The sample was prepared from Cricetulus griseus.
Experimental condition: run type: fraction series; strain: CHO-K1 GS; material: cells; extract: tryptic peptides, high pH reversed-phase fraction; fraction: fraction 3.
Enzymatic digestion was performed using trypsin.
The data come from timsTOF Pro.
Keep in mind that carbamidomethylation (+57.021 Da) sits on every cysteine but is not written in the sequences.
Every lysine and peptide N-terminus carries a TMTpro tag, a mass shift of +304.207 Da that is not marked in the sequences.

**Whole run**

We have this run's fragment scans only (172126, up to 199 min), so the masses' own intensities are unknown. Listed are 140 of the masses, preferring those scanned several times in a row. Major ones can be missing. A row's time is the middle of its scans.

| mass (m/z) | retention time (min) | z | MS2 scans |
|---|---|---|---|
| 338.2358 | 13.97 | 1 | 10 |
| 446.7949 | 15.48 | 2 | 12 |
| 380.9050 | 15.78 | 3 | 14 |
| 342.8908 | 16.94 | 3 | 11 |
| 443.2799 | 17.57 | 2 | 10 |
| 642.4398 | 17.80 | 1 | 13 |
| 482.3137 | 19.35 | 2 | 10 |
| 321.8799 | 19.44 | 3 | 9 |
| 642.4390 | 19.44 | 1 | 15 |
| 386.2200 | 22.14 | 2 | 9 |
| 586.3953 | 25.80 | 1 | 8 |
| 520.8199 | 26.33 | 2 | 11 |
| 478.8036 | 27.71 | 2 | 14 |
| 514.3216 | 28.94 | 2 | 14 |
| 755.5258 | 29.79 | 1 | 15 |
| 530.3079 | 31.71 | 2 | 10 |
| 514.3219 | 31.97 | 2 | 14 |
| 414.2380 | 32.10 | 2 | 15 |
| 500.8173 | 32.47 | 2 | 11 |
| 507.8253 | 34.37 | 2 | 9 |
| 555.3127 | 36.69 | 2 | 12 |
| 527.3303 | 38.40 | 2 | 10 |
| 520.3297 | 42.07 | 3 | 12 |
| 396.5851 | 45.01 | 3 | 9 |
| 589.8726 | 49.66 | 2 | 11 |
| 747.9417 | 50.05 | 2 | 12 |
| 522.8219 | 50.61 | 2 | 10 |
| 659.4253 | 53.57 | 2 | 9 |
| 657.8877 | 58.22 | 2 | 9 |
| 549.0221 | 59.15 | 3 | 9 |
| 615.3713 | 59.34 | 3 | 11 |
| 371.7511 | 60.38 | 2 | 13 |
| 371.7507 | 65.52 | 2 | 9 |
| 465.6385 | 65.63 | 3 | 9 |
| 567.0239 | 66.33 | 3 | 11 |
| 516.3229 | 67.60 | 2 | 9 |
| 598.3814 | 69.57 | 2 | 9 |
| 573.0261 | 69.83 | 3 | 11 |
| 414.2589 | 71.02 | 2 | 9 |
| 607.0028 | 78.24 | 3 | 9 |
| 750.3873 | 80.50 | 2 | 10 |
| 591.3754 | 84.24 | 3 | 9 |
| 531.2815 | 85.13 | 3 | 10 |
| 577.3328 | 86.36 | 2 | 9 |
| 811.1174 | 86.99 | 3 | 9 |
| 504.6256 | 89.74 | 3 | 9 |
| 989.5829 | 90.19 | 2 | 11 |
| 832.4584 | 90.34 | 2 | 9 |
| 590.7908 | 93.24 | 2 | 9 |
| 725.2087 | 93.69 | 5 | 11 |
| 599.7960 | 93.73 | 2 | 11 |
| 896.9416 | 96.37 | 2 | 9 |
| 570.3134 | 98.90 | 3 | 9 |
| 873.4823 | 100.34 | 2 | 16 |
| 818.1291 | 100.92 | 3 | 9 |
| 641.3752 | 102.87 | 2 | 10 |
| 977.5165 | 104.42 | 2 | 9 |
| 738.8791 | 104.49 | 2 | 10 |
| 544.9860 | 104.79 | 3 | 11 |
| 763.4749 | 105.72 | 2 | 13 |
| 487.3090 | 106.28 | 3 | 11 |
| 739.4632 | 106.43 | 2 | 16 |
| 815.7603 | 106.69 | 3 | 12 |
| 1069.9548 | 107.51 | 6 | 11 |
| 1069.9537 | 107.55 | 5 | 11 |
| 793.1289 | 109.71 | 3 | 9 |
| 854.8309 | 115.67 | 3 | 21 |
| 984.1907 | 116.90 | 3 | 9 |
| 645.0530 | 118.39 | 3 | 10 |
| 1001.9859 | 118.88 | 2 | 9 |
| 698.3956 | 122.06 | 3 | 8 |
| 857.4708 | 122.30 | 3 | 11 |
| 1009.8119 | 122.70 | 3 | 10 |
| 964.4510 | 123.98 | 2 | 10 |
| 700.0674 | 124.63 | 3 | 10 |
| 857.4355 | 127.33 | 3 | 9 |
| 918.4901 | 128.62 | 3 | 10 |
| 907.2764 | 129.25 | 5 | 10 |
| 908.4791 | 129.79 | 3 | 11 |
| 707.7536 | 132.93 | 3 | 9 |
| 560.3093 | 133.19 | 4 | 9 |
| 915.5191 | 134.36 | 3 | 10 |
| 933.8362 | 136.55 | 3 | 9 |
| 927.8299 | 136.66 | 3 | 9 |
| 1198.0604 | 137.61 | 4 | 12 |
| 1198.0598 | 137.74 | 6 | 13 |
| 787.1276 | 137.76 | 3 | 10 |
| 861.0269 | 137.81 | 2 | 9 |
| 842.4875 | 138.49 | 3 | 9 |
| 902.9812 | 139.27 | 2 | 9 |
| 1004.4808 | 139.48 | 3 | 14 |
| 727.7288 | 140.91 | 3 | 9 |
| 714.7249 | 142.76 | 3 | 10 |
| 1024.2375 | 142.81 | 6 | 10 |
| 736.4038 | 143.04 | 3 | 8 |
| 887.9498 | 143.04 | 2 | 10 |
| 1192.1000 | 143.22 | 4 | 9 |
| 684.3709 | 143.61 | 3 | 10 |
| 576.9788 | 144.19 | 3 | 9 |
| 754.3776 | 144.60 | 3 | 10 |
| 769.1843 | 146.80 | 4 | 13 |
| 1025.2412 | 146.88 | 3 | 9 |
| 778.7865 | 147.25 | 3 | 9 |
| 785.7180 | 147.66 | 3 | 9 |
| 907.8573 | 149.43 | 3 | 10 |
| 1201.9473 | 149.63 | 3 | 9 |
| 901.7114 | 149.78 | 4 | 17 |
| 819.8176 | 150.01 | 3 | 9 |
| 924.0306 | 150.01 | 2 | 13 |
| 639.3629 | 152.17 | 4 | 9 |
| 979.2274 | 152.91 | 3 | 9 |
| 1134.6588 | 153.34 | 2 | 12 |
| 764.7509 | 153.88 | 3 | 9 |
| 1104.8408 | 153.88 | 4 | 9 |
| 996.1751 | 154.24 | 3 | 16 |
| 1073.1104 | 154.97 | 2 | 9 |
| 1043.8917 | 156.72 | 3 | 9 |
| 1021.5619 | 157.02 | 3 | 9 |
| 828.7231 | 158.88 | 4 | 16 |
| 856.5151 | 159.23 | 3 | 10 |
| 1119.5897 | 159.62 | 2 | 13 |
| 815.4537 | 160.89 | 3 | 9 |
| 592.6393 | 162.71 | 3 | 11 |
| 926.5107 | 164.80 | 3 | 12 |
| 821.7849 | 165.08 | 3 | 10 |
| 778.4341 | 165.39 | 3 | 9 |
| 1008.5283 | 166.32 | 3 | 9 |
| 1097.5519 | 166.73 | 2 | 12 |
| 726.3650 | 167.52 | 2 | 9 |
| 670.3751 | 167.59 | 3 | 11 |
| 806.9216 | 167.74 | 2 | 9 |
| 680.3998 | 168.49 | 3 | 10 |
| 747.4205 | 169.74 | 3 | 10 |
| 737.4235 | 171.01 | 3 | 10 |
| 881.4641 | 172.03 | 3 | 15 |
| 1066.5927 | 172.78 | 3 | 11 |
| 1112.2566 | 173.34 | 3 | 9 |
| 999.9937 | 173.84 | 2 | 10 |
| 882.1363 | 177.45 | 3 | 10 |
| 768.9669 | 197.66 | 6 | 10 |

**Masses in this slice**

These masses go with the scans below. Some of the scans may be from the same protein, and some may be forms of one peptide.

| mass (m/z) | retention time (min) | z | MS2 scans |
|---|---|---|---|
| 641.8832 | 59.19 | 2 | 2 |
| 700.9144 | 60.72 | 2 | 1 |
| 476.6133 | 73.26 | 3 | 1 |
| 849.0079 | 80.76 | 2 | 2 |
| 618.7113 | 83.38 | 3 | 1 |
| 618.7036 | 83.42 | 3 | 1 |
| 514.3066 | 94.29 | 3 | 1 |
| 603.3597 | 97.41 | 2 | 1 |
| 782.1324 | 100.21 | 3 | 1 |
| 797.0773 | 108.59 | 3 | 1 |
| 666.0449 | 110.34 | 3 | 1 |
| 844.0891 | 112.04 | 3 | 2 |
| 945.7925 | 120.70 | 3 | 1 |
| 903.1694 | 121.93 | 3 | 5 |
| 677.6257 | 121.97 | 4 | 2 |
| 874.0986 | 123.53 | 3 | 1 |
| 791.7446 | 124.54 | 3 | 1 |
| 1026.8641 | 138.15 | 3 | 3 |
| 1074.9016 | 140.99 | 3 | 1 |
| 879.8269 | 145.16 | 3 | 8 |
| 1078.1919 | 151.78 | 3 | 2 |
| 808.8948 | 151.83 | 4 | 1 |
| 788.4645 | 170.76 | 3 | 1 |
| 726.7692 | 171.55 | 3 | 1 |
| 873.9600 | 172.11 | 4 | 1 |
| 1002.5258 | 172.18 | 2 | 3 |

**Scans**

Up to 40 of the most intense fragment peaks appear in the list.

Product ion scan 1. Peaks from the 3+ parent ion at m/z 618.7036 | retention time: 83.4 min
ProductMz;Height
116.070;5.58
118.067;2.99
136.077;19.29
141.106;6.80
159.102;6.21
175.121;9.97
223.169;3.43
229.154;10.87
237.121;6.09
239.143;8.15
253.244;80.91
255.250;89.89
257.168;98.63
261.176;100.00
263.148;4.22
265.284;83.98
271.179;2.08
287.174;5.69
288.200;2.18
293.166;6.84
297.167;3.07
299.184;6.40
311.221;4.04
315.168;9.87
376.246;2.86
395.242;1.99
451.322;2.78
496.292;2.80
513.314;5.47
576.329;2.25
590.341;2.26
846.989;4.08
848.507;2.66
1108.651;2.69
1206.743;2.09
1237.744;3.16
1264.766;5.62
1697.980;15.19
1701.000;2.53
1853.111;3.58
Matched peaks: y1 = 175.121 | y2 = 288.200 | y4 = 513.314 | y8 = 1264.766 | b1 = 376.246 | b3 = 590.341 | y2-NH3 = 271.179 | y4-NH3 = 496.292 | Y immonium = 136.077
Suggested sequence: AVDGYVKPQIR [90%]

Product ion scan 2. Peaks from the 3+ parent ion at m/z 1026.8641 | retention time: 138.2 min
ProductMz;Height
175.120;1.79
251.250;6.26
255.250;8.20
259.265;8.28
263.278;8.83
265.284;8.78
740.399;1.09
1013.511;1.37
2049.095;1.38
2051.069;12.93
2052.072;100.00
Matched peaks: y3 = 740.399 | y5 = 1013.511 | b18-NH3 = 2049.095
Suggested sequence: QQLAGNGGPPEGSLDVLQSWCEK [60%]

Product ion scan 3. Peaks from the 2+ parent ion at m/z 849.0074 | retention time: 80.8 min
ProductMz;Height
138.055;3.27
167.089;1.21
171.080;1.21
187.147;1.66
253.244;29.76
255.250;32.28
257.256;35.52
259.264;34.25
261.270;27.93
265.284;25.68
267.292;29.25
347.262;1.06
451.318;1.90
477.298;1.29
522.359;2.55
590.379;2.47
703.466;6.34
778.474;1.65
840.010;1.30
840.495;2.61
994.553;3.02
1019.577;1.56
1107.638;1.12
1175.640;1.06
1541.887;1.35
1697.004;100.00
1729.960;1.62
Matched peaks: y1 = 451.318 | y2 = 522.359 | y4 = 778.474 | y6 = 994.553 | y7 = 1107.638 | b2 = 477.298 | b3 = 590.379 | b4 = 703.466 | b8 = 1175.640 | parent-H2O²⁺ = 840.010 | parent-NH3²⁺ = 840.495 | parent = 1697.004
Suggested sequence: ATIISEQQAK [90%]

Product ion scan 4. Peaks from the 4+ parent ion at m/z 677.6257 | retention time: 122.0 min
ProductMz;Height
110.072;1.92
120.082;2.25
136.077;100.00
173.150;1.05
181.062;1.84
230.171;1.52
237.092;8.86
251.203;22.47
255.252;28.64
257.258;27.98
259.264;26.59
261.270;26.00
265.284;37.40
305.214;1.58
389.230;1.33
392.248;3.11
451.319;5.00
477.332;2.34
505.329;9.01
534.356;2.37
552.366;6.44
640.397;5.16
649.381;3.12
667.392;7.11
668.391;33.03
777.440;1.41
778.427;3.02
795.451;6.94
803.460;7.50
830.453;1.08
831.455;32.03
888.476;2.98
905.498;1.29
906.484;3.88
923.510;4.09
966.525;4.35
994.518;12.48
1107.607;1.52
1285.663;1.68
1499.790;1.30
Matched peaks: y1 = 451.319 | b9 = 1285.663 | b11 = 1499.790 | H immonium = 110.072 | F immonium = 120.082 | tag ion = 305.214
Suggested sequence: QLASEDISHITPTQGFNIK [60%]

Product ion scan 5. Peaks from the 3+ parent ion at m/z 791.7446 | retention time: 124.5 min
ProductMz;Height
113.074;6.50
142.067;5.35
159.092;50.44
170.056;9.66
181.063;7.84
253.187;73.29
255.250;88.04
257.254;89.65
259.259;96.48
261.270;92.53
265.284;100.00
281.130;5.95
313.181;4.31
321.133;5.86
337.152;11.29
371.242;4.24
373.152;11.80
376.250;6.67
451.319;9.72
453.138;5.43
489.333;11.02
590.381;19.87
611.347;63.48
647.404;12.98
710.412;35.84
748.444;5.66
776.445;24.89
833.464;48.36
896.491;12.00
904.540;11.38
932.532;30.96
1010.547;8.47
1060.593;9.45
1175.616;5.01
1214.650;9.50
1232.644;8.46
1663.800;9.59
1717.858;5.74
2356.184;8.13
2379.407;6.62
Matched peaks: y1 = 451.319 | y2 = 611.347 | y3 = 710.412 | y4 = 896.491 | y5 = 1010.547 | b1 = 376.250 | b2 = 489.333 | b3 = 590.381 | b4 = 647.404 | b5 = 776.445 | b6 = 833.464 | b7 = 932.532 | b8 = 1060.593 | b9 = 1175.616 | b10 = 1232.644 | b13 = 1663.800 | a5 = 748.444 | a7 = 904.540 | W immonium = 159.092
Suggested sequence: ALTGEGVQDGMNWVCK [99%]

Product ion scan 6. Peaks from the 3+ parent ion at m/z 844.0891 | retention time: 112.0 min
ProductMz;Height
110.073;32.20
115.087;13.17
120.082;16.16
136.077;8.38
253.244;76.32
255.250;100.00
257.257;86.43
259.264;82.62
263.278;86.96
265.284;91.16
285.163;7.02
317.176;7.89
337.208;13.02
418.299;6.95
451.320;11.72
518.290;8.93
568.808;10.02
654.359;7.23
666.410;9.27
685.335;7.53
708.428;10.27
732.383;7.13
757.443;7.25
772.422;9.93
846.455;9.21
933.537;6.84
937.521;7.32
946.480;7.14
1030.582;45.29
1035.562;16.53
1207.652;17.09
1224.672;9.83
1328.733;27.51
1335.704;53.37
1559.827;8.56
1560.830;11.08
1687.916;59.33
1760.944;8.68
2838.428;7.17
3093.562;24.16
Matched peaks: y1 = 451.320 | y3 = 666.410 | y12²⁺ = 732.383
Suggested sequence: EANNCSSPAGALADAMSQK [60%] or MERETNGNEDEEGRQK [15%]
More than one peptide fits the precursor and some of the fragments.

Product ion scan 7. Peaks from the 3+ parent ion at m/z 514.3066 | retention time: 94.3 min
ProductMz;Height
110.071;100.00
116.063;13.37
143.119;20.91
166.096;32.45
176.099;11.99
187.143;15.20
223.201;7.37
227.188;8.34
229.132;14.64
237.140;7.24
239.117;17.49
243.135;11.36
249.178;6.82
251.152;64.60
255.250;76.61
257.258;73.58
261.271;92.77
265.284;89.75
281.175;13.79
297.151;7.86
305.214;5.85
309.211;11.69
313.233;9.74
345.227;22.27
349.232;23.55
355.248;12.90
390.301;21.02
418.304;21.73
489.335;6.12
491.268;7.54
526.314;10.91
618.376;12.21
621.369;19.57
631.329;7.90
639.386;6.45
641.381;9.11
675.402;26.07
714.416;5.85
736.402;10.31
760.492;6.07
Matched peaks: y4 = 526.314 | y5 = 639.386 | b1 = 418.304 | b2 = 489.335 | b3 = 618.376 | b4 = 675.402 | y6-NH3 = 736.402 | a1 = 390.301 | H immonium = 110.071 | tag ion = 305.214
Suggested sequence: IAEGLNLHTIR [70%]

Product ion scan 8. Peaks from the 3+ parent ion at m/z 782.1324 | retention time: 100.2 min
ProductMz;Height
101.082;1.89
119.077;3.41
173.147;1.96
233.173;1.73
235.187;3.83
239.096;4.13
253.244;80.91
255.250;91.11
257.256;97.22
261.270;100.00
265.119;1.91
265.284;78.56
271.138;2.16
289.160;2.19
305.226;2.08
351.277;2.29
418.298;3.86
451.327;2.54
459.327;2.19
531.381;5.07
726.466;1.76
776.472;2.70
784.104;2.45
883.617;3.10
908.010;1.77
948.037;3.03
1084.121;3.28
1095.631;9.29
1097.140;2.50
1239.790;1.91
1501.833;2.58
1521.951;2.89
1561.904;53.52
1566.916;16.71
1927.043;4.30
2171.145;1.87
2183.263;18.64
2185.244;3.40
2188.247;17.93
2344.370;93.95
Matched peaks: y2 = 883.617 | y5 = 1239.790 | b1 = 418.298 | b2 = 531.381
Suggested sequence: LITQDTENELKK [90%]

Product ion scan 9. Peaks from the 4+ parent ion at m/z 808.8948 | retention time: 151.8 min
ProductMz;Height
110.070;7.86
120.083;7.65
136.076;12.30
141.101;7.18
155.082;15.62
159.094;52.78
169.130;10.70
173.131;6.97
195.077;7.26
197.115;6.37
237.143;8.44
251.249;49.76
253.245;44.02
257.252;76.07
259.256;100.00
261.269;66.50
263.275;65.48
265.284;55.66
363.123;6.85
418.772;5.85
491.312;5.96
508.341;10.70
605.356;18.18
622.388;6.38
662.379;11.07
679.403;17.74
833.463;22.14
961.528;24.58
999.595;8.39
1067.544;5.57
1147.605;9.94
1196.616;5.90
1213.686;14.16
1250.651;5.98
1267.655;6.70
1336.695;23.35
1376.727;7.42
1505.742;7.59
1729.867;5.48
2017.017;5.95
Matched peaks: y2 = 508.341 | y3 = 622.388 | y4 = 679.403 | y7 = 1067.544 | b2 = 491.312 | b3 = 605.356 | b5 = 833.463 | b6 = 961.528 | b7 = 1147.605 | b9 = 1376.727 | b10 = 1505.742 | y4-NH3 = 662.379 | b12-NH3 = 1729.867 | W immonium = 159.094
Suggested sequence: SVNLDQWTQEQIQCMQEMGNGK [99%]

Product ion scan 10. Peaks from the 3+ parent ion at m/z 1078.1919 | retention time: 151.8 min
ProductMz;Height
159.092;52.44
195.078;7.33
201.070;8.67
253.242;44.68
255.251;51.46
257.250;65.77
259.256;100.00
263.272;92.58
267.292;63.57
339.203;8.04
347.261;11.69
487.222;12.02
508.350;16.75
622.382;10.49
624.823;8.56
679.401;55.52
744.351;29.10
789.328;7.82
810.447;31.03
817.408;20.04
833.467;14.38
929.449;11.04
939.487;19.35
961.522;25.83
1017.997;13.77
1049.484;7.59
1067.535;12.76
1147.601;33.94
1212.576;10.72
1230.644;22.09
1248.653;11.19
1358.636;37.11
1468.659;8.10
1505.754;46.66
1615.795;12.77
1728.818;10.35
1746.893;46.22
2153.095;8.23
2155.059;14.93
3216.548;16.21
Same neutral mass as scan 9, in a different charge state and at about the same time. Shared peaks include scan 9's b5, b6, b7, b10, y2, y3, y4 and y7.
Matched peaks: y2 = 508.350 | y3 = 622.382 | y4 = 679.401 | y5 = 810.447 | y6 = 939.487 | y7 = 1067.535 | y9 = 1358.636 | b5 = 833.467 | b6 = 961.522 | b7 = 1147.601 | b8 = 1248.653 | b10 = 1505.754 | b12 = 1746.893 | y10-H2O = 1468.659 | b8-H2O = 1230.644 | b11-H2O = 1615.795 | W immonium = 159.092
Suggested sequence: SVNLDQWTQEQIQCMQEMGNGK [99%]

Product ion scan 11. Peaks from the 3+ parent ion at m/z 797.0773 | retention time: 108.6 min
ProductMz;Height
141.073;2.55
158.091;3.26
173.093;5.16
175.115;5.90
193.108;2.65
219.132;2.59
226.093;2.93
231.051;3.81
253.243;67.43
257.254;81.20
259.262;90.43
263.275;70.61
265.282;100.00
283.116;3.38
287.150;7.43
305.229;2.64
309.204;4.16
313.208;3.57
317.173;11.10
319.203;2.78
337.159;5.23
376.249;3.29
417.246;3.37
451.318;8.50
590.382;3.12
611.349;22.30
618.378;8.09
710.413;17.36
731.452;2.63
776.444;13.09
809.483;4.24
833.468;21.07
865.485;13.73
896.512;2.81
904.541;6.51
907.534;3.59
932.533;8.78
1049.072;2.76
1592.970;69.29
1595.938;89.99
Relative to scan 5, the neutral mass is about 16.00 Da heavier. Shared peaks include that scan's b1, b3, b5, b6, b7, y1, y2 and y3.
Matched peaks: y1 = 451.318 | y2 = 611.349 | y3 = 710.413 | b1 = 376.249 | b3 = 590.382 | b5 = 776.444 | b6 = 833.468 | b7 = 932.533 | a7 = 904.541
Suggested sequence: ALTGEGVQDGM(ox)NWVCK [90%]

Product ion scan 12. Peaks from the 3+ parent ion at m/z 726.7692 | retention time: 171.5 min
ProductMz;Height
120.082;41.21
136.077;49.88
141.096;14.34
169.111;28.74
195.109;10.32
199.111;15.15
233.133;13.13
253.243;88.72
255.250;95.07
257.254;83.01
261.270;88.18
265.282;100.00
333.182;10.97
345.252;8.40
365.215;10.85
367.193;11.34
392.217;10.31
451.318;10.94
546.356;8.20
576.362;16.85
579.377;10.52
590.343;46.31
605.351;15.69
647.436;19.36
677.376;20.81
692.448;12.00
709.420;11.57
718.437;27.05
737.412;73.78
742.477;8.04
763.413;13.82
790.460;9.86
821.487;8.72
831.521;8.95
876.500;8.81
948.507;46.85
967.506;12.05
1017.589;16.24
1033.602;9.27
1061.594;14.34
Matched peaks: y1 = 451.318 | y2 = 579.377 | b3 = 605.351 | b4 = 718.437 | b5 = 831.521 | b7 = 1017.589
Suggested sequence: ATQLLEGLVQELQK [90%]

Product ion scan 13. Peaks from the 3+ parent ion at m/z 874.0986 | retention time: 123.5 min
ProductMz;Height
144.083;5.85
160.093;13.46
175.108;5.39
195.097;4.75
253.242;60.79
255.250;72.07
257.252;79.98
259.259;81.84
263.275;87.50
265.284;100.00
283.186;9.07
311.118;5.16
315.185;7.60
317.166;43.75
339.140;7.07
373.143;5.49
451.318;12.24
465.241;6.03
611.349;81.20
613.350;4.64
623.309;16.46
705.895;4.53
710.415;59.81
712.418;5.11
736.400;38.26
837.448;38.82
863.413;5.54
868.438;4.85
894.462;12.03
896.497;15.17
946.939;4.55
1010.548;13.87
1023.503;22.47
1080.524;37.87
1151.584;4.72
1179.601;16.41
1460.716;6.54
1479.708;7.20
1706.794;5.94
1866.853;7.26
Compared with scan 5, the neutral mass is about 247.06 Da heavier. Shared peaks include scan 5's y1, y2, y3, y4 and y5. Moved by the same mass: that scan's b1 to 623.309 (b3 here), b2 to 736.400 (b4 here), b3 to 837.448 (b5 here), b4 to 894.462 (b6 here), b5 to 1023.503 (b7 here).
Matched peaks: y1 = 451.318 | y2 = 611.349 | y3 = 710.415 | y4 = 896.497 | y5 = 1010.548 | b1 = 465.241 | b3 = 623.309 | b4 = 736.400 | b5 = 837.448 | b6 = 894.462 | b7 = 1023.503 | b8 = 1080.524 | b9 = 1179.601 | b12 = 1479.708 | y14-H2O = 1866.853 | b14-H2O = 1706.794 | parent-NH3³⁺ = 868.438
Suggested sequence: CSALTGEGVQDGMNWVCK [99%]

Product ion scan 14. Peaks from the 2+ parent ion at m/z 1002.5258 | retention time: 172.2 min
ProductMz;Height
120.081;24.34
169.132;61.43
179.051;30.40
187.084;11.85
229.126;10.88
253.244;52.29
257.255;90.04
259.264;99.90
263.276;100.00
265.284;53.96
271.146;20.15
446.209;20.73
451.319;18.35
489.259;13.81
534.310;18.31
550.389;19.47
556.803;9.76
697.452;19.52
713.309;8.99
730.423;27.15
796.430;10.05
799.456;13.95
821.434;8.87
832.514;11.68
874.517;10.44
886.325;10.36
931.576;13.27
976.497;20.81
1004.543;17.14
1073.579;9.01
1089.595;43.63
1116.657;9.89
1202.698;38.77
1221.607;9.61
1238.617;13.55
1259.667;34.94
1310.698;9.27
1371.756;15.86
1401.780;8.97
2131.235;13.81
Matched peaks: y1 = 179.051 | y4 = 446.209 | b3 = 534.310 | b7 = 976.497 | b8 = 1089.595 | b9 = 1202.698
Suggested sequence: SAAPVMDLLGLDAPVAC [55%]

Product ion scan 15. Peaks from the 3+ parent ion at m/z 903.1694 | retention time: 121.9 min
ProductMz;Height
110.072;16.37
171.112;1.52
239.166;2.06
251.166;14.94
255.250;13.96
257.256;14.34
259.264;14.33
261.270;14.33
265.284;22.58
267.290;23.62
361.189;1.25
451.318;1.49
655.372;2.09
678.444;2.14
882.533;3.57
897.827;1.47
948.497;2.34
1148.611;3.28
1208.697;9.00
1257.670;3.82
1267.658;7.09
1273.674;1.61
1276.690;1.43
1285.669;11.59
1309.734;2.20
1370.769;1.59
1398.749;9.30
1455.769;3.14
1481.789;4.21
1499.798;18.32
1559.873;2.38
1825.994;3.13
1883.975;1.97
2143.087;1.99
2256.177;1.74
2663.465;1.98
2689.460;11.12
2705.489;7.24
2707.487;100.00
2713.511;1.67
Matched peaks: y1 = 451.318 | y3 = 678.444 | y5 = 882.533 | y8 = 1208.697 | y9 = 1309.734 | y9²⁺ = 655.372 | y11 = 1559.873 | b6 = 948.497 | b8 = 1148.611 | b9 = 1285.669 | b10 = 1398.749 | b11 = 1499.798 | b9-H2O = 1267.658 | b11-H2O = 1481.789 | a9 = 1257.670 | parent = 2707.487 | H immonium = 110.072
Suggested sequence: QLASEDISHITPTQGFNIK [90%]

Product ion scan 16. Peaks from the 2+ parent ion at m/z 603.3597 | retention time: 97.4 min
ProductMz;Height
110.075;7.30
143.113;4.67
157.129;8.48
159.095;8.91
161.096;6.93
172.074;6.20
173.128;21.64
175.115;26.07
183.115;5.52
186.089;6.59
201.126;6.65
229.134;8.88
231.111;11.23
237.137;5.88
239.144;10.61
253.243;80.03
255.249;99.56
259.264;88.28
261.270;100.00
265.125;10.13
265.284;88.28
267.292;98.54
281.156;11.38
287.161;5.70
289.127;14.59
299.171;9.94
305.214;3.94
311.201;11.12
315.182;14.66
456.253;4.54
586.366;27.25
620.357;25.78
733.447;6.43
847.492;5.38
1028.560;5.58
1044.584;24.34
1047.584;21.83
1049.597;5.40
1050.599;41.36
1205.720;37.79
Matched peaks: y5 = 586.366 | b3 = 620.357 | b4 = 733.447 | b5 = 847.492 | y4-NH3 = 456.253 | parent = 1205.720 | tag ion = 305.214
Suggested sequence: SLDINALR [90%]

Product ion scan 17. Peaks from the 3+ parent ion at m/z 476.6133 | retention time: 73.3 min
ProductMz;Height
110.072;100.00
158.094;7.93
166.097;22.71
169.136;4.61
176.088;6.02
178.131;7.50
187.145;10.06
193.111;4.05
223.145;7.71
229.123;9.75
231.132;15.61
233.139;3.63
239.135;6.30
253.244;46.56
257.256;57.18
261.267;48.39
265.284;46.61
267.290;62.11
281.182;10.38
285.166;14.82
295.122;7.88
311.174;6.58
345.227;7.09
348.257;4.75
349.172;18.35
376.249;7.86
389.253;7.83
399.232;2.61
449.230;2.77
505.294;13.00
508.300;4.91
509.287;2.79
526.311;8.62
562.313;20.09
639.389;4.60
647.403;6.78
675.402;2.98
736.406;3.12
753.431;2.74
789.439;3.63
Matched peaks: y3 = 389.253 | y4 = 526.311 | y5 = 639.389 | y6 = 753.431 | b1 = 376.249 | b2 = 505.294 | b3 = 562.313 | b4 = 675.402 | b5 = 789.439 | y1-NH3 = 158.094 | y4-H2O = 508.300 | y4-NH3 = 509.287 | y6-NH3 = 736.406 | a1 = 348.257 | a4 = 647.403 | H immonium = 110.072
Suggested sequence: AEGLNLHTIR [99%]

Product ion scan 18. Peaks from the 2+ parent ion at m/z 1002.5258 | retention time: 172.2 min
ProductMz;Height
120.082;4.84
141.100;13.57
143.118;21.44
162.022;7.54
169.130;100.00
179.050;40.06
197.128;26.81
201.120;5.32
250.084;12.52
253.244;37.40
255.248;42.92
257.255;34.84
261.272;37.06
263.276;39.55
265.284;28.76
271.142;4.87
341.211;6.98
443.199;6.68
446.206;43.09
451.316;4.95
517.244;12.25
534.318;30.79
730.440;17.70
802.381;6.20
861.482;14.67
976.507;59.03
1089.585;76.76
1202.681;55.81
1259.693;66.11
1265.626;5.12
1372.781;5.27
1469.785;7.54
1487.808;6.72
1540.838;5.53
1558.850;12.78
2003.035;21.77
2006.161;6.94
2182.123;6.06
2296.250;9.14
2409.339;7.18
Matched peaks: y1 = 179.050 | y2 = 250.084 | y4 = 446.206 | y5 = 517.244 | y8 = 802.381 | b3 = 534.318 | b5 = 730.440 | b6 = 861.482 | b7 = 976.507 | b8 = 1089.585 | b9 = 1202.681 | b10 = 1259.693 | b11 = 1372.781 | b12 = 1487.808 | b13 = 1558.850 | b12-H2O = 1469.785 | b13-H2O = 1540.838 | int PV = 197.128
Suggested sequence: SAAPVMDLLGLDAPVAC [99%]

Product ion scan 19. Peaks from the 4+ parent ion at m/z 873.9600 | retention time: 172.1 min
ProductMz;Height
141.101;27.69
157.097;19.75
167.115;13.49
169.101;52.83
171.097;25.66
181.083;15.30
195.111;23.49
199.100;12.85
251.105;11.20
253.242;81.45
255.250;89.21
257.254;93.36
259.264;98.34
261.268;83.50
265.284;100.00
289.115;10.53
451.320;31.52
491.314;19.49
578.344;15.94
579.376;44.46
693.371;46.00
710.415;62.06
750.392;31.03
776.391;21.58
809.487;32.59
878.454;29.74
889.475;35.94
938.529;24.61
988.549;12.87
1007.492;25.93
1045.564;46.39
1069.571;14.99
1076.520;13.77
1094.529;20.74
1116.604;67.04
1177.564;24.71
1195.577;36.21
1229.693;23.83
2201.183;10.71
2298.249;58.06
Matched peaks: y1 = 451.320 | y2 = 579.376 | y3 = 710.415 | y4 = 809.487 | y5 = 938.529 | y6 = 1069.571 | y19 = 2201.183 | y20 = 2298.249 | b2 = 491.314 | b3 = 578.344 | b4 = 693.371 | b5 = 750.392 | b6 = 878.454 | b7 = 1007.492 | b8 = 1094.529 | b9 = 1195.577 | b8-H2O = 1076.520 | b9-H2O = 1177.564
Suggested sequence: SVSDGQESTPPAPAPTSGIVGALMEVMQK [99%]

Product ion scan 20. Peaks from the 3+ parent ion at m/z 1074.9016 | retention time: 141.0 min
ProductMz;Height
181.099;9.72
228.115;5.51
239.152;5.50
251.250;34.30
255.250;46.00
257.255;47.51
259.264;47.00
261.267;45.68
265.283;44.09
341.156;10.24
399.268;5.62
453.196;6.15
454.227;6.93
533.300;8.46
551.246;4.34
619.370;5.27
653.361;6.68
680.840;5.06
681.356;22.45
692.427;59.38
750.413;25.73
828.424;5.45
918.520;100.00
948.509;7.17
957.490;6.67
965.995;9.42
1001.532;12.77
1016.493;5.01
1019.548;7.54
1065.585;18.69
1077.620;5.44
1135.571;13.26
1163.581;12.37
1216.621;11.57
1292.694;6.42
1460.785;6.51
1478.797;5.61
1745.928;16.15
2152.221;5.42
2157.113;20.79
Matched peaks: y4 = 692.427 | y6 = 918.520 | y7 = 1065.585 | y7²⁺ = 533.300 | y9 = 1292.694 | y13 = 1745.928 | b4 = 619.370 | b5 = 750.413 | b7 = 948.509 | b8 = 1019.548 | b8-H2O = 1001.532 | b11-H2O = 1216.621 | int PENL = 454.227 | int PENLNL = 681.356
Suggested sequence: AVGSMPTAGSAGSVPENLNLFPEPGSK [90%]

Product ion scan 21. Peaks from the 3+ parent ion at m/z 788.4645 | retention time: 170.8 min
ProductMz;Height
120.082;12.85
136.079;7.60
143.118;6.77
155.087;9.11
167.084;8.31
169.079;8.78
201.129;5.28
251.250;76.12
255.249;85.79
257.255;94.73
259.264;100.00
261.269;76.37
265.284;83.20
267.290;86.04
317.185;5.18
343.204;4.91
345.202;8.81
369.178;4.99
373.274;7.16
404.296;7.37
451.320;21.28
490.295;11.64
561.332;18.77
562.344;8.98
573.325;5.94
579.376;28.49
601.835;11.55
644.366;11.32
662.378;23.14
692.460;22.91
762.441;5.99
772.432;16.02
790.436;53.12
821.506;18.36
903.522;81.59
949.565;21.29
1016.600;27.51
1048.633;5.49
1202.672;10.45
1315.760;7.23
Against scan 12, this peptide measures about 185.09 Da heavier. The peaks in common include that scan's y1 and y2. Moved by the same mass: scan 12's b3 to 790.436 (b5 here), b4 to 903.522 (b6 here), b5 to 1016.600 (b7 here), b7 to 1202.672 (b9 here).
Matched peaks: y1 = 451.320 | y2 = 579.376 | y3 = 692.460 | y4 = 821.506 | y5 = 949.565 | y6 = 1048.633 | b2 = 490.295 | b3 = 561.332 | b4 = 662.378 | b5 = 790.436 | b6 = 903.522 | b7 = 1016.600 | b9 = 1202.672 | b10 = 1315.760 | b4-H2O = 644.366 | b5-H2O = 772.432 | a5 = 762.441
Suggested sequence: GQATQLLEGLVQELQK [99%]

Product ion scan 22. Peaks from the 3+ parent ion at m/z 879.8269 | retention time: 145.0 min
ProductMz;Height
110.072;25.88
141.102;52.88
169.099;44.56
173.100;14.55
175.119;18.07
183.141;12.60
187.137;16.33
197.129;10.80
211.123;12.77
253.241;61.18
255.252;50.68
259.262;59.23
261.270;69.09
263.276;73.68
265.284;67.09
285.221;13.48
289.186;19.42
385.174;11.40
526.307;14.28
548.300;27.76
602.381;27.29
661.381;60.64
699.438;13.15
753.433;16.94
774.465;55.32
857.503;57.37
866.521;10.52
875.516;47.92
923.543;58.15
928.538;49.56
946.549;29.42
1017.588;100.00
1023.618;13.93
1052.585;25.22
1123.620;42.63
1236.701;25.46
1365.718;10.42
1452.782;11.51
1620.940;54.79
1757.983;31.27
Matched peaks: y1 = 175.119 | y4 = 526.307 | y6 = 753.433 | y7 = 866.521 | y8 = 923.543 | y9 = 1052.585 | y10 = 1123.620 | y11 = 1236.701 | y13 = 1452.782 | b2 = 548.300 | b3 = 661.381 | b4 = 774.465 | b5 = 875.516 | b6 = 946.549 | b7 = 1017.588 | b5-H2O = 857.503 | b6-H2O = 928.538 | int PASE = 385.174 | H immonium = 110.072
Suggested sequence: QDLLTAAPASEIAEGLNLHTIR [99%]

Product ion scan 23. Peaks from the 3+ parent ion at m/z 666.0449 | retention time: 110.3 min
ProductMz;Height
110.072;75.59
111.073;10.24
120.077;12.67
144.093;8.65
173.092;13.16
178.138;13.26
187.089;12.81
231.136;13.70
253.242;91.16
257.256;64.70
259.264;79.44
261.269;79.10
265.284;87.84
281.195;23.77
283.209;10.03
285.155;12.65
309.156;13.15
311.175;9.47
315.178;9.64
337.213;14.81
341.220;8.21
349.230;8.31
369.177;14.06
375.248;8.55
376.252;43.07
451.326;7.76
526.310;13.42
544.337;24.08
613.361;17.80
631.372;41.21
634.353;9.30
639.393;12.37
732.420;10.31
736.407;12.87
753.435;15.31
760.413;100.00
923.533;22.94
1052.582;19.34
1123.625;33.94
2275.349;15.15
Against scan 17, this peptide measures about 568.29 Da heavier. Recurring here: scan 17's b1, y4, y5 and y6.
Matched peaks: y4 = 526.310 | y5 = 639.393 | y6 = 753.435 | y8 = 923.533 | y9 = 1052.582 | y10 = 1123.625 | b1 = 376.252 | b3 = 544.337 | b4 = 631.372 | b5 = 760.413 | y6-NH3 = 736.407 | b4-H2O = 613.361 | a5 = 732.420 | int GLN = 285.155 | int LNL = 341.220 | H immonium = 110.072
Suggested sequence: APASEIAEGLNLHTIR [99%]

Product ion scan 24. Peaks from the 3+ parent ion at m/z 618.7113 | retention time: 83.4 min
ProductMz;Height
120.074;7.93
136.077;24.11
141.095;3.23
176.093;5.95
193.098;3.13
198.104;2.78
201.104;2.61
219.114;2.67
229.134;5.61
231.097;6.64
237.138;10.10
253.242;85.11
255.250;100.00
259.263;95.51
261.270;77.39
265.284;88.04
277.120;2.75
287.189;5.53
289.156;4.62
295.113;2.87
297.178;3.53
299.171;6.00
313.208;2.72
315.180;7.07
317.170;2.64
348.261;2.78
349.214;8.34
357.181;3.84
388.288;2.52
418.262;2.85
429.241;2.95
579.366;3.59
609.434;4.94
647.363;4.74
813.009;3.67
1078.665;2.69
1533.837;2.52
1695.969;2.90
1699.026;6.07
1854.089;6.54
Matched peaks: b4 = 647.363 | a1 = 348.261 | Y immonium = 136.077
Suggested sequence: AVDGYVKPQIR [60%]

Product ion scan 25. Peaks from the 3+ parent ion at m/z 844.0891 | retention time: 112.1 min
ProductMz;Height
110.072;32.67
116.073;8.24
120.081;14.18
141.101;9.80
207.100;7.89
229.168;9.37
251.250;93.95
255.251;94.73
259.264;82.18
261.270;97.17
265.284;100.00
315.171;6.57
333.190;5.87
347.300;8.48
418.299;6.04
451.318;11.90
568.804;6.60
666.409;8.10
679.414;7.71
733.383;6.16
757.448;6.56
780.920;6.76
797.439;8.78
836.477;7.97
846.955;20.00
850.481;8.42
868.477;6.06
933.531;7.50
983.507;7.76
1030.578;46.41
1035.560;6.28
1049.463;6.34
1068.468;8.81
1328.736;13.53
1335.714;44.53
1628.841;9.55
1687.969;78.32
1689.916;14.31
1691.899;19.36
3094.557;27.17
Matched peaks: y1 = 451.318 | y3 = 666.409 | y4 = 797.439 | y5 = 868.477 | y6 = 983.507 | b4 = 733.383 | y5-H2O = 850.481 | b7-H2O = 1049.463
Suggested sequence: EANNCSSPAGALADAMSQK [90%]

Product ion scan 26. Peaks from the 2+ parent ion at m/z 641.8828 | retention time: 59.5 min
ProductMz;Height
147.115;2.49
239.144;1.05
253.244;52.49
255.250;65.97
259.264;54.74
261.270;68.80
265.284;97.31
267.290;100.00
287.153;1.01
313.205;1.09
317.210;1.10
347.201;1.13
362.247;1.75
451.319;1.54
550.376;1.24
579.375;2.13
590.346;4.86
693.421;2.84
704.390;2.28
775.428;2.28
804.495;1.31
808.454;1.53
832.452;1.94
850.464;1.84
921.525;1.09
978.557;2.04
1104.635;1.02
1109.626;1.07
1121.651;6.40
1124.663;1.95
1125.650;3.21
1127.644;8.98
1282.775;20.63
Matched peaks: y1 = 451.319 | y3 = 579.375 | y4 = 693.421 | y5 = 808.454 | y6 = 921.525 | b3 = 590.346 | b4 = 704.390 | b5 = 775.428 | b6 = 832.452
Suggested sequence: GLDNAGK [90%]

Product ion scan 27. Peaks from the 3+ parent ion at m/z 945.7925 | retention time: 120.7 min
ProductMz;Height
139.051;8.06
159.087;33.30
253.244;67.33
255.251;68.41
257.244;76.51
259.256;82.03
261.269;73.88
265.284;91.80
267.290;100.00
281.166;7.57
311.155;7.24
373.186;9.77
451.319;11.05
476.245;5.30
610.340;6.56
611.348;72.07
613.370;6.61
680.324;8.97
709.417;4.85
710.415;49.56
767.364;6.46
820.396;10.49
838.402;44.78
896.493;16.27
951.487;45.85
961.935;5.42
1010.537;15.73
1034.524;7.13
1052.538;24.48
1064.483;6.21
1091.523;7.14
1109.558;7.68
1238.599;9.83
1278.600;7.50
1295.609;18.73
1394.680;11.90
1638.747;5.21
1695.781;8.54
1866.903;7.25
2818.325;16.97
Compared with scan 13, the neutral mass is about 215.08 Da heavier. Shared peaks include scan 13's y1, y2, y3, y4 and y5. Shifted by that mass: scan 13's b1 to 680.324 (b3 here), b3 to 838.402 (b5 here), b4 to 951.487 (b6 here), b5 to 1052.538 (b7 here), b6 to 1109.558 (b8 here).
Matched peaks: y1 = 451.319 | y2 = 611.348 | y3 = 710.415 | y4 = 896.493 | y5 = 1010.537 | b3 = 680.324 | b4 = 767.364 | b5 = 838.402 | b6 = 951.487 | b7 = 1052.538 | b8 = 1109.558 | b9 = 1238.599 | b10 = 1295.609 | b11 = 1394.680 | b5-H2O = 820.396 | b7-H2O = 1034.524 | b10-NH3 = 1278.600
Suggested sequence: QSCSALTGEGVQDGMNWVCK [99%]

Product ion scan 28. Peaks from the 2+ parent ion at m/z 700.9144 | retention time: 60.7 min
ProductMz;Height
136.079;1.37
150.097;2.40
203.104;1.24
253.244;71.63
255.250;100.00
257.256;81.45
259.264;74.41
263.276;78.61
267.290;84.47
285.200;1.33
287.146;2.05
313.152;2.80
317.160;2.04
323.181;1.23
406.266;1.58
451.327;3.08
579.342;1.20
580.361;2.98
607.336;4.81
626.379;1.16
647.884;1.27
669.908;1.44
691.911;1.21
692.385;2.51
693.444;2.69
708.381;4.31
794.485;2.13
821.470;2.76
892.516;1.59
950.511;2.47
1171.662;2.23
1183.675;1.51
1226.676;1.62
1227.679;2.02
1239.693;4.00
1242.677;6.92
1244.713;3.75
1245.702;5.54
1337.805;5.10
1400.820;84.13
Matched peaks: y1 = 451.327 | y2 = 580.361 | y3 = 693.444 | y4 = 794.485 | b1 = 406.266 | b3 = 607.336 | b4 = 708.381 | b5 = 821.470 | b6 = 950.511 | a3 = 579.342 | parent-H2O²⁺ = 691.911 | parent = 1400.820
Suggested sequence: TSNTLEK [90%]

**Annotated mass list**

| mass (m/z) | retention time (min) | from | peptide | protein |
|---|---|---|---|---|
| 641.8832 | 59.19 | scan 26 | GLDNAGK | Arl3 |
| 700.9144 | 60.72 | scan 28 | TSNTLEK | Smap2 |
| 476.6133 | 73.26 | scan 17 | AEGLNLHTIR | Arl3 |
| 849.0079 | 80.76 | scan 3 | ATIISEQQAK | Signal transducer and activator of transcription (G3HLW8) |
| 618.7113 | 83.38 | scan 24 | AVDGYVKPQIR (uncertain) | Signal transducer and activator of transcription (G3HLW8), if the peptide is right |
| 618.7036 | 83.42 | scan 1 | AVDGYVKPQIR | Signal transducer and activator of transcription (G3HLW8) |
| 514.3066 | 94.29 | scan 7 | IAEGLNLHTIR (uncertain) | Arl3, if the peptide is right |
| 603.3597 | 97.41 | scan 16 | SLDINALR | Smap2 |
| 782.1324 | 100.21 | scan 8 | LITQDTENELKK | Signal transducer and activator of transcription (G3HLW8) |
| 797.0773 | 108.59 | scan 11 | ALTGEGVQDGM(ox)NWVCK | Arl3 |
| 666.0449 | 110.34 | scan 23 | APASEIAEGLNLHTIR | Arl3 |
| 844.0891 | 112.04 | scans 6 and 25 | EANNCSSPAGALADAMSQK | Signal transducer and activator of transcription (G3HLW8) |
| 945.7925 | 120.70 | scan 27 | QSCSALTGEGVQDGMNWVCK | Arl3 |
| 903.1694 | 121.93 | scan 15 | QLASEDISHITPTQGFNIK | Arl3 |
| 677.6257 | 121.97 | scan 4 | QLASEDISHITPTQGFNIK (uncertain) | Arl3, if the peptide is right |
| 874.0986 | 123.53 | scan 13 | CSALTGEGVQDGMNWVCK | Arl3 |
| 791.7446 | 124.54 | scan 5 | ALTGEGVQDGMNWVCK | Arl3 |
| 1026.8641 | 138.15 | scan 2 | QQLAGNGGPPEGSLDVLQSWCEK (uncertain) | Signal transducer and activator of transcription (G3HLW8), if the peptide is right |
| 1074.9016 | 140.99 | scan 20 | AVGSMPTAGSAGSVPENLNLFPEPGSK | Smap2 |
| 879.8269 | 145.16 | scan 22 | QDLLTAAPASEIAEGLNLHTIR | Arl3 |
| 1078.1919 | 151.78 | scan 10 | SVNLDQWTQEQIQCMQEMGNGK | Smap2 |
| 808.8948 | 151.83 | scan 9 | SVNLDQWTQEQIQCMQEMGNGK | Smap2 |
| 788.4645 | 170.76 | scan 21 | GQATQLLEGLVQELQK | Signal transducer and activator of transcription (G3HLW8) |
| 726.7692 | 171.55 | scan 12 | ATQLLEGLVQELQK | Signal transducer and activator of transcription (G3HLW8) |
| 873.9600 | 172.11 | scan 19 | SVSDGQESTPPAPAPTSGIVGALMEVMQK | Actin nucleation-promoting factor WASL (A0A061IJY1) |
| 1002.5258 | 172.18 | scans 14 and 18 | SAAPVMDLLGLDAPVAC | Smap2 |

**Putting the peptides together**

- Scans 1, 3, 8, 12, 21 and 25: 6 peptides of Signal transducer and activator of transcription (LOC100755571, G3HLW8). These scans cover residues 55-70, 122-140, 153-164, 371-380 and 690-700 of its 793 residues. Scans 2, 6 and 24 may belong here too.
- Scans 5, 11, 13, 15, 17, 22, 23, 26 and 27: 8 peptides of ADP-ribosylation factor-like protein 3 (Arl3, G3I757). These scans cover residues 24-30, 36-54, 128-149 and 156-175 of its 182 residues. Scans 4 and 7 may belong here too.
- Scans 9, 10, 16, 18, 20 and 28: 5 peptides of Small ArfGAP 2 (Smap2, A0A8C2MPT7). These scans cover residues 67-88, 127-134, 180-196, 203-209 and 227-253 of its 427 residues. Scan 14 may belong here too.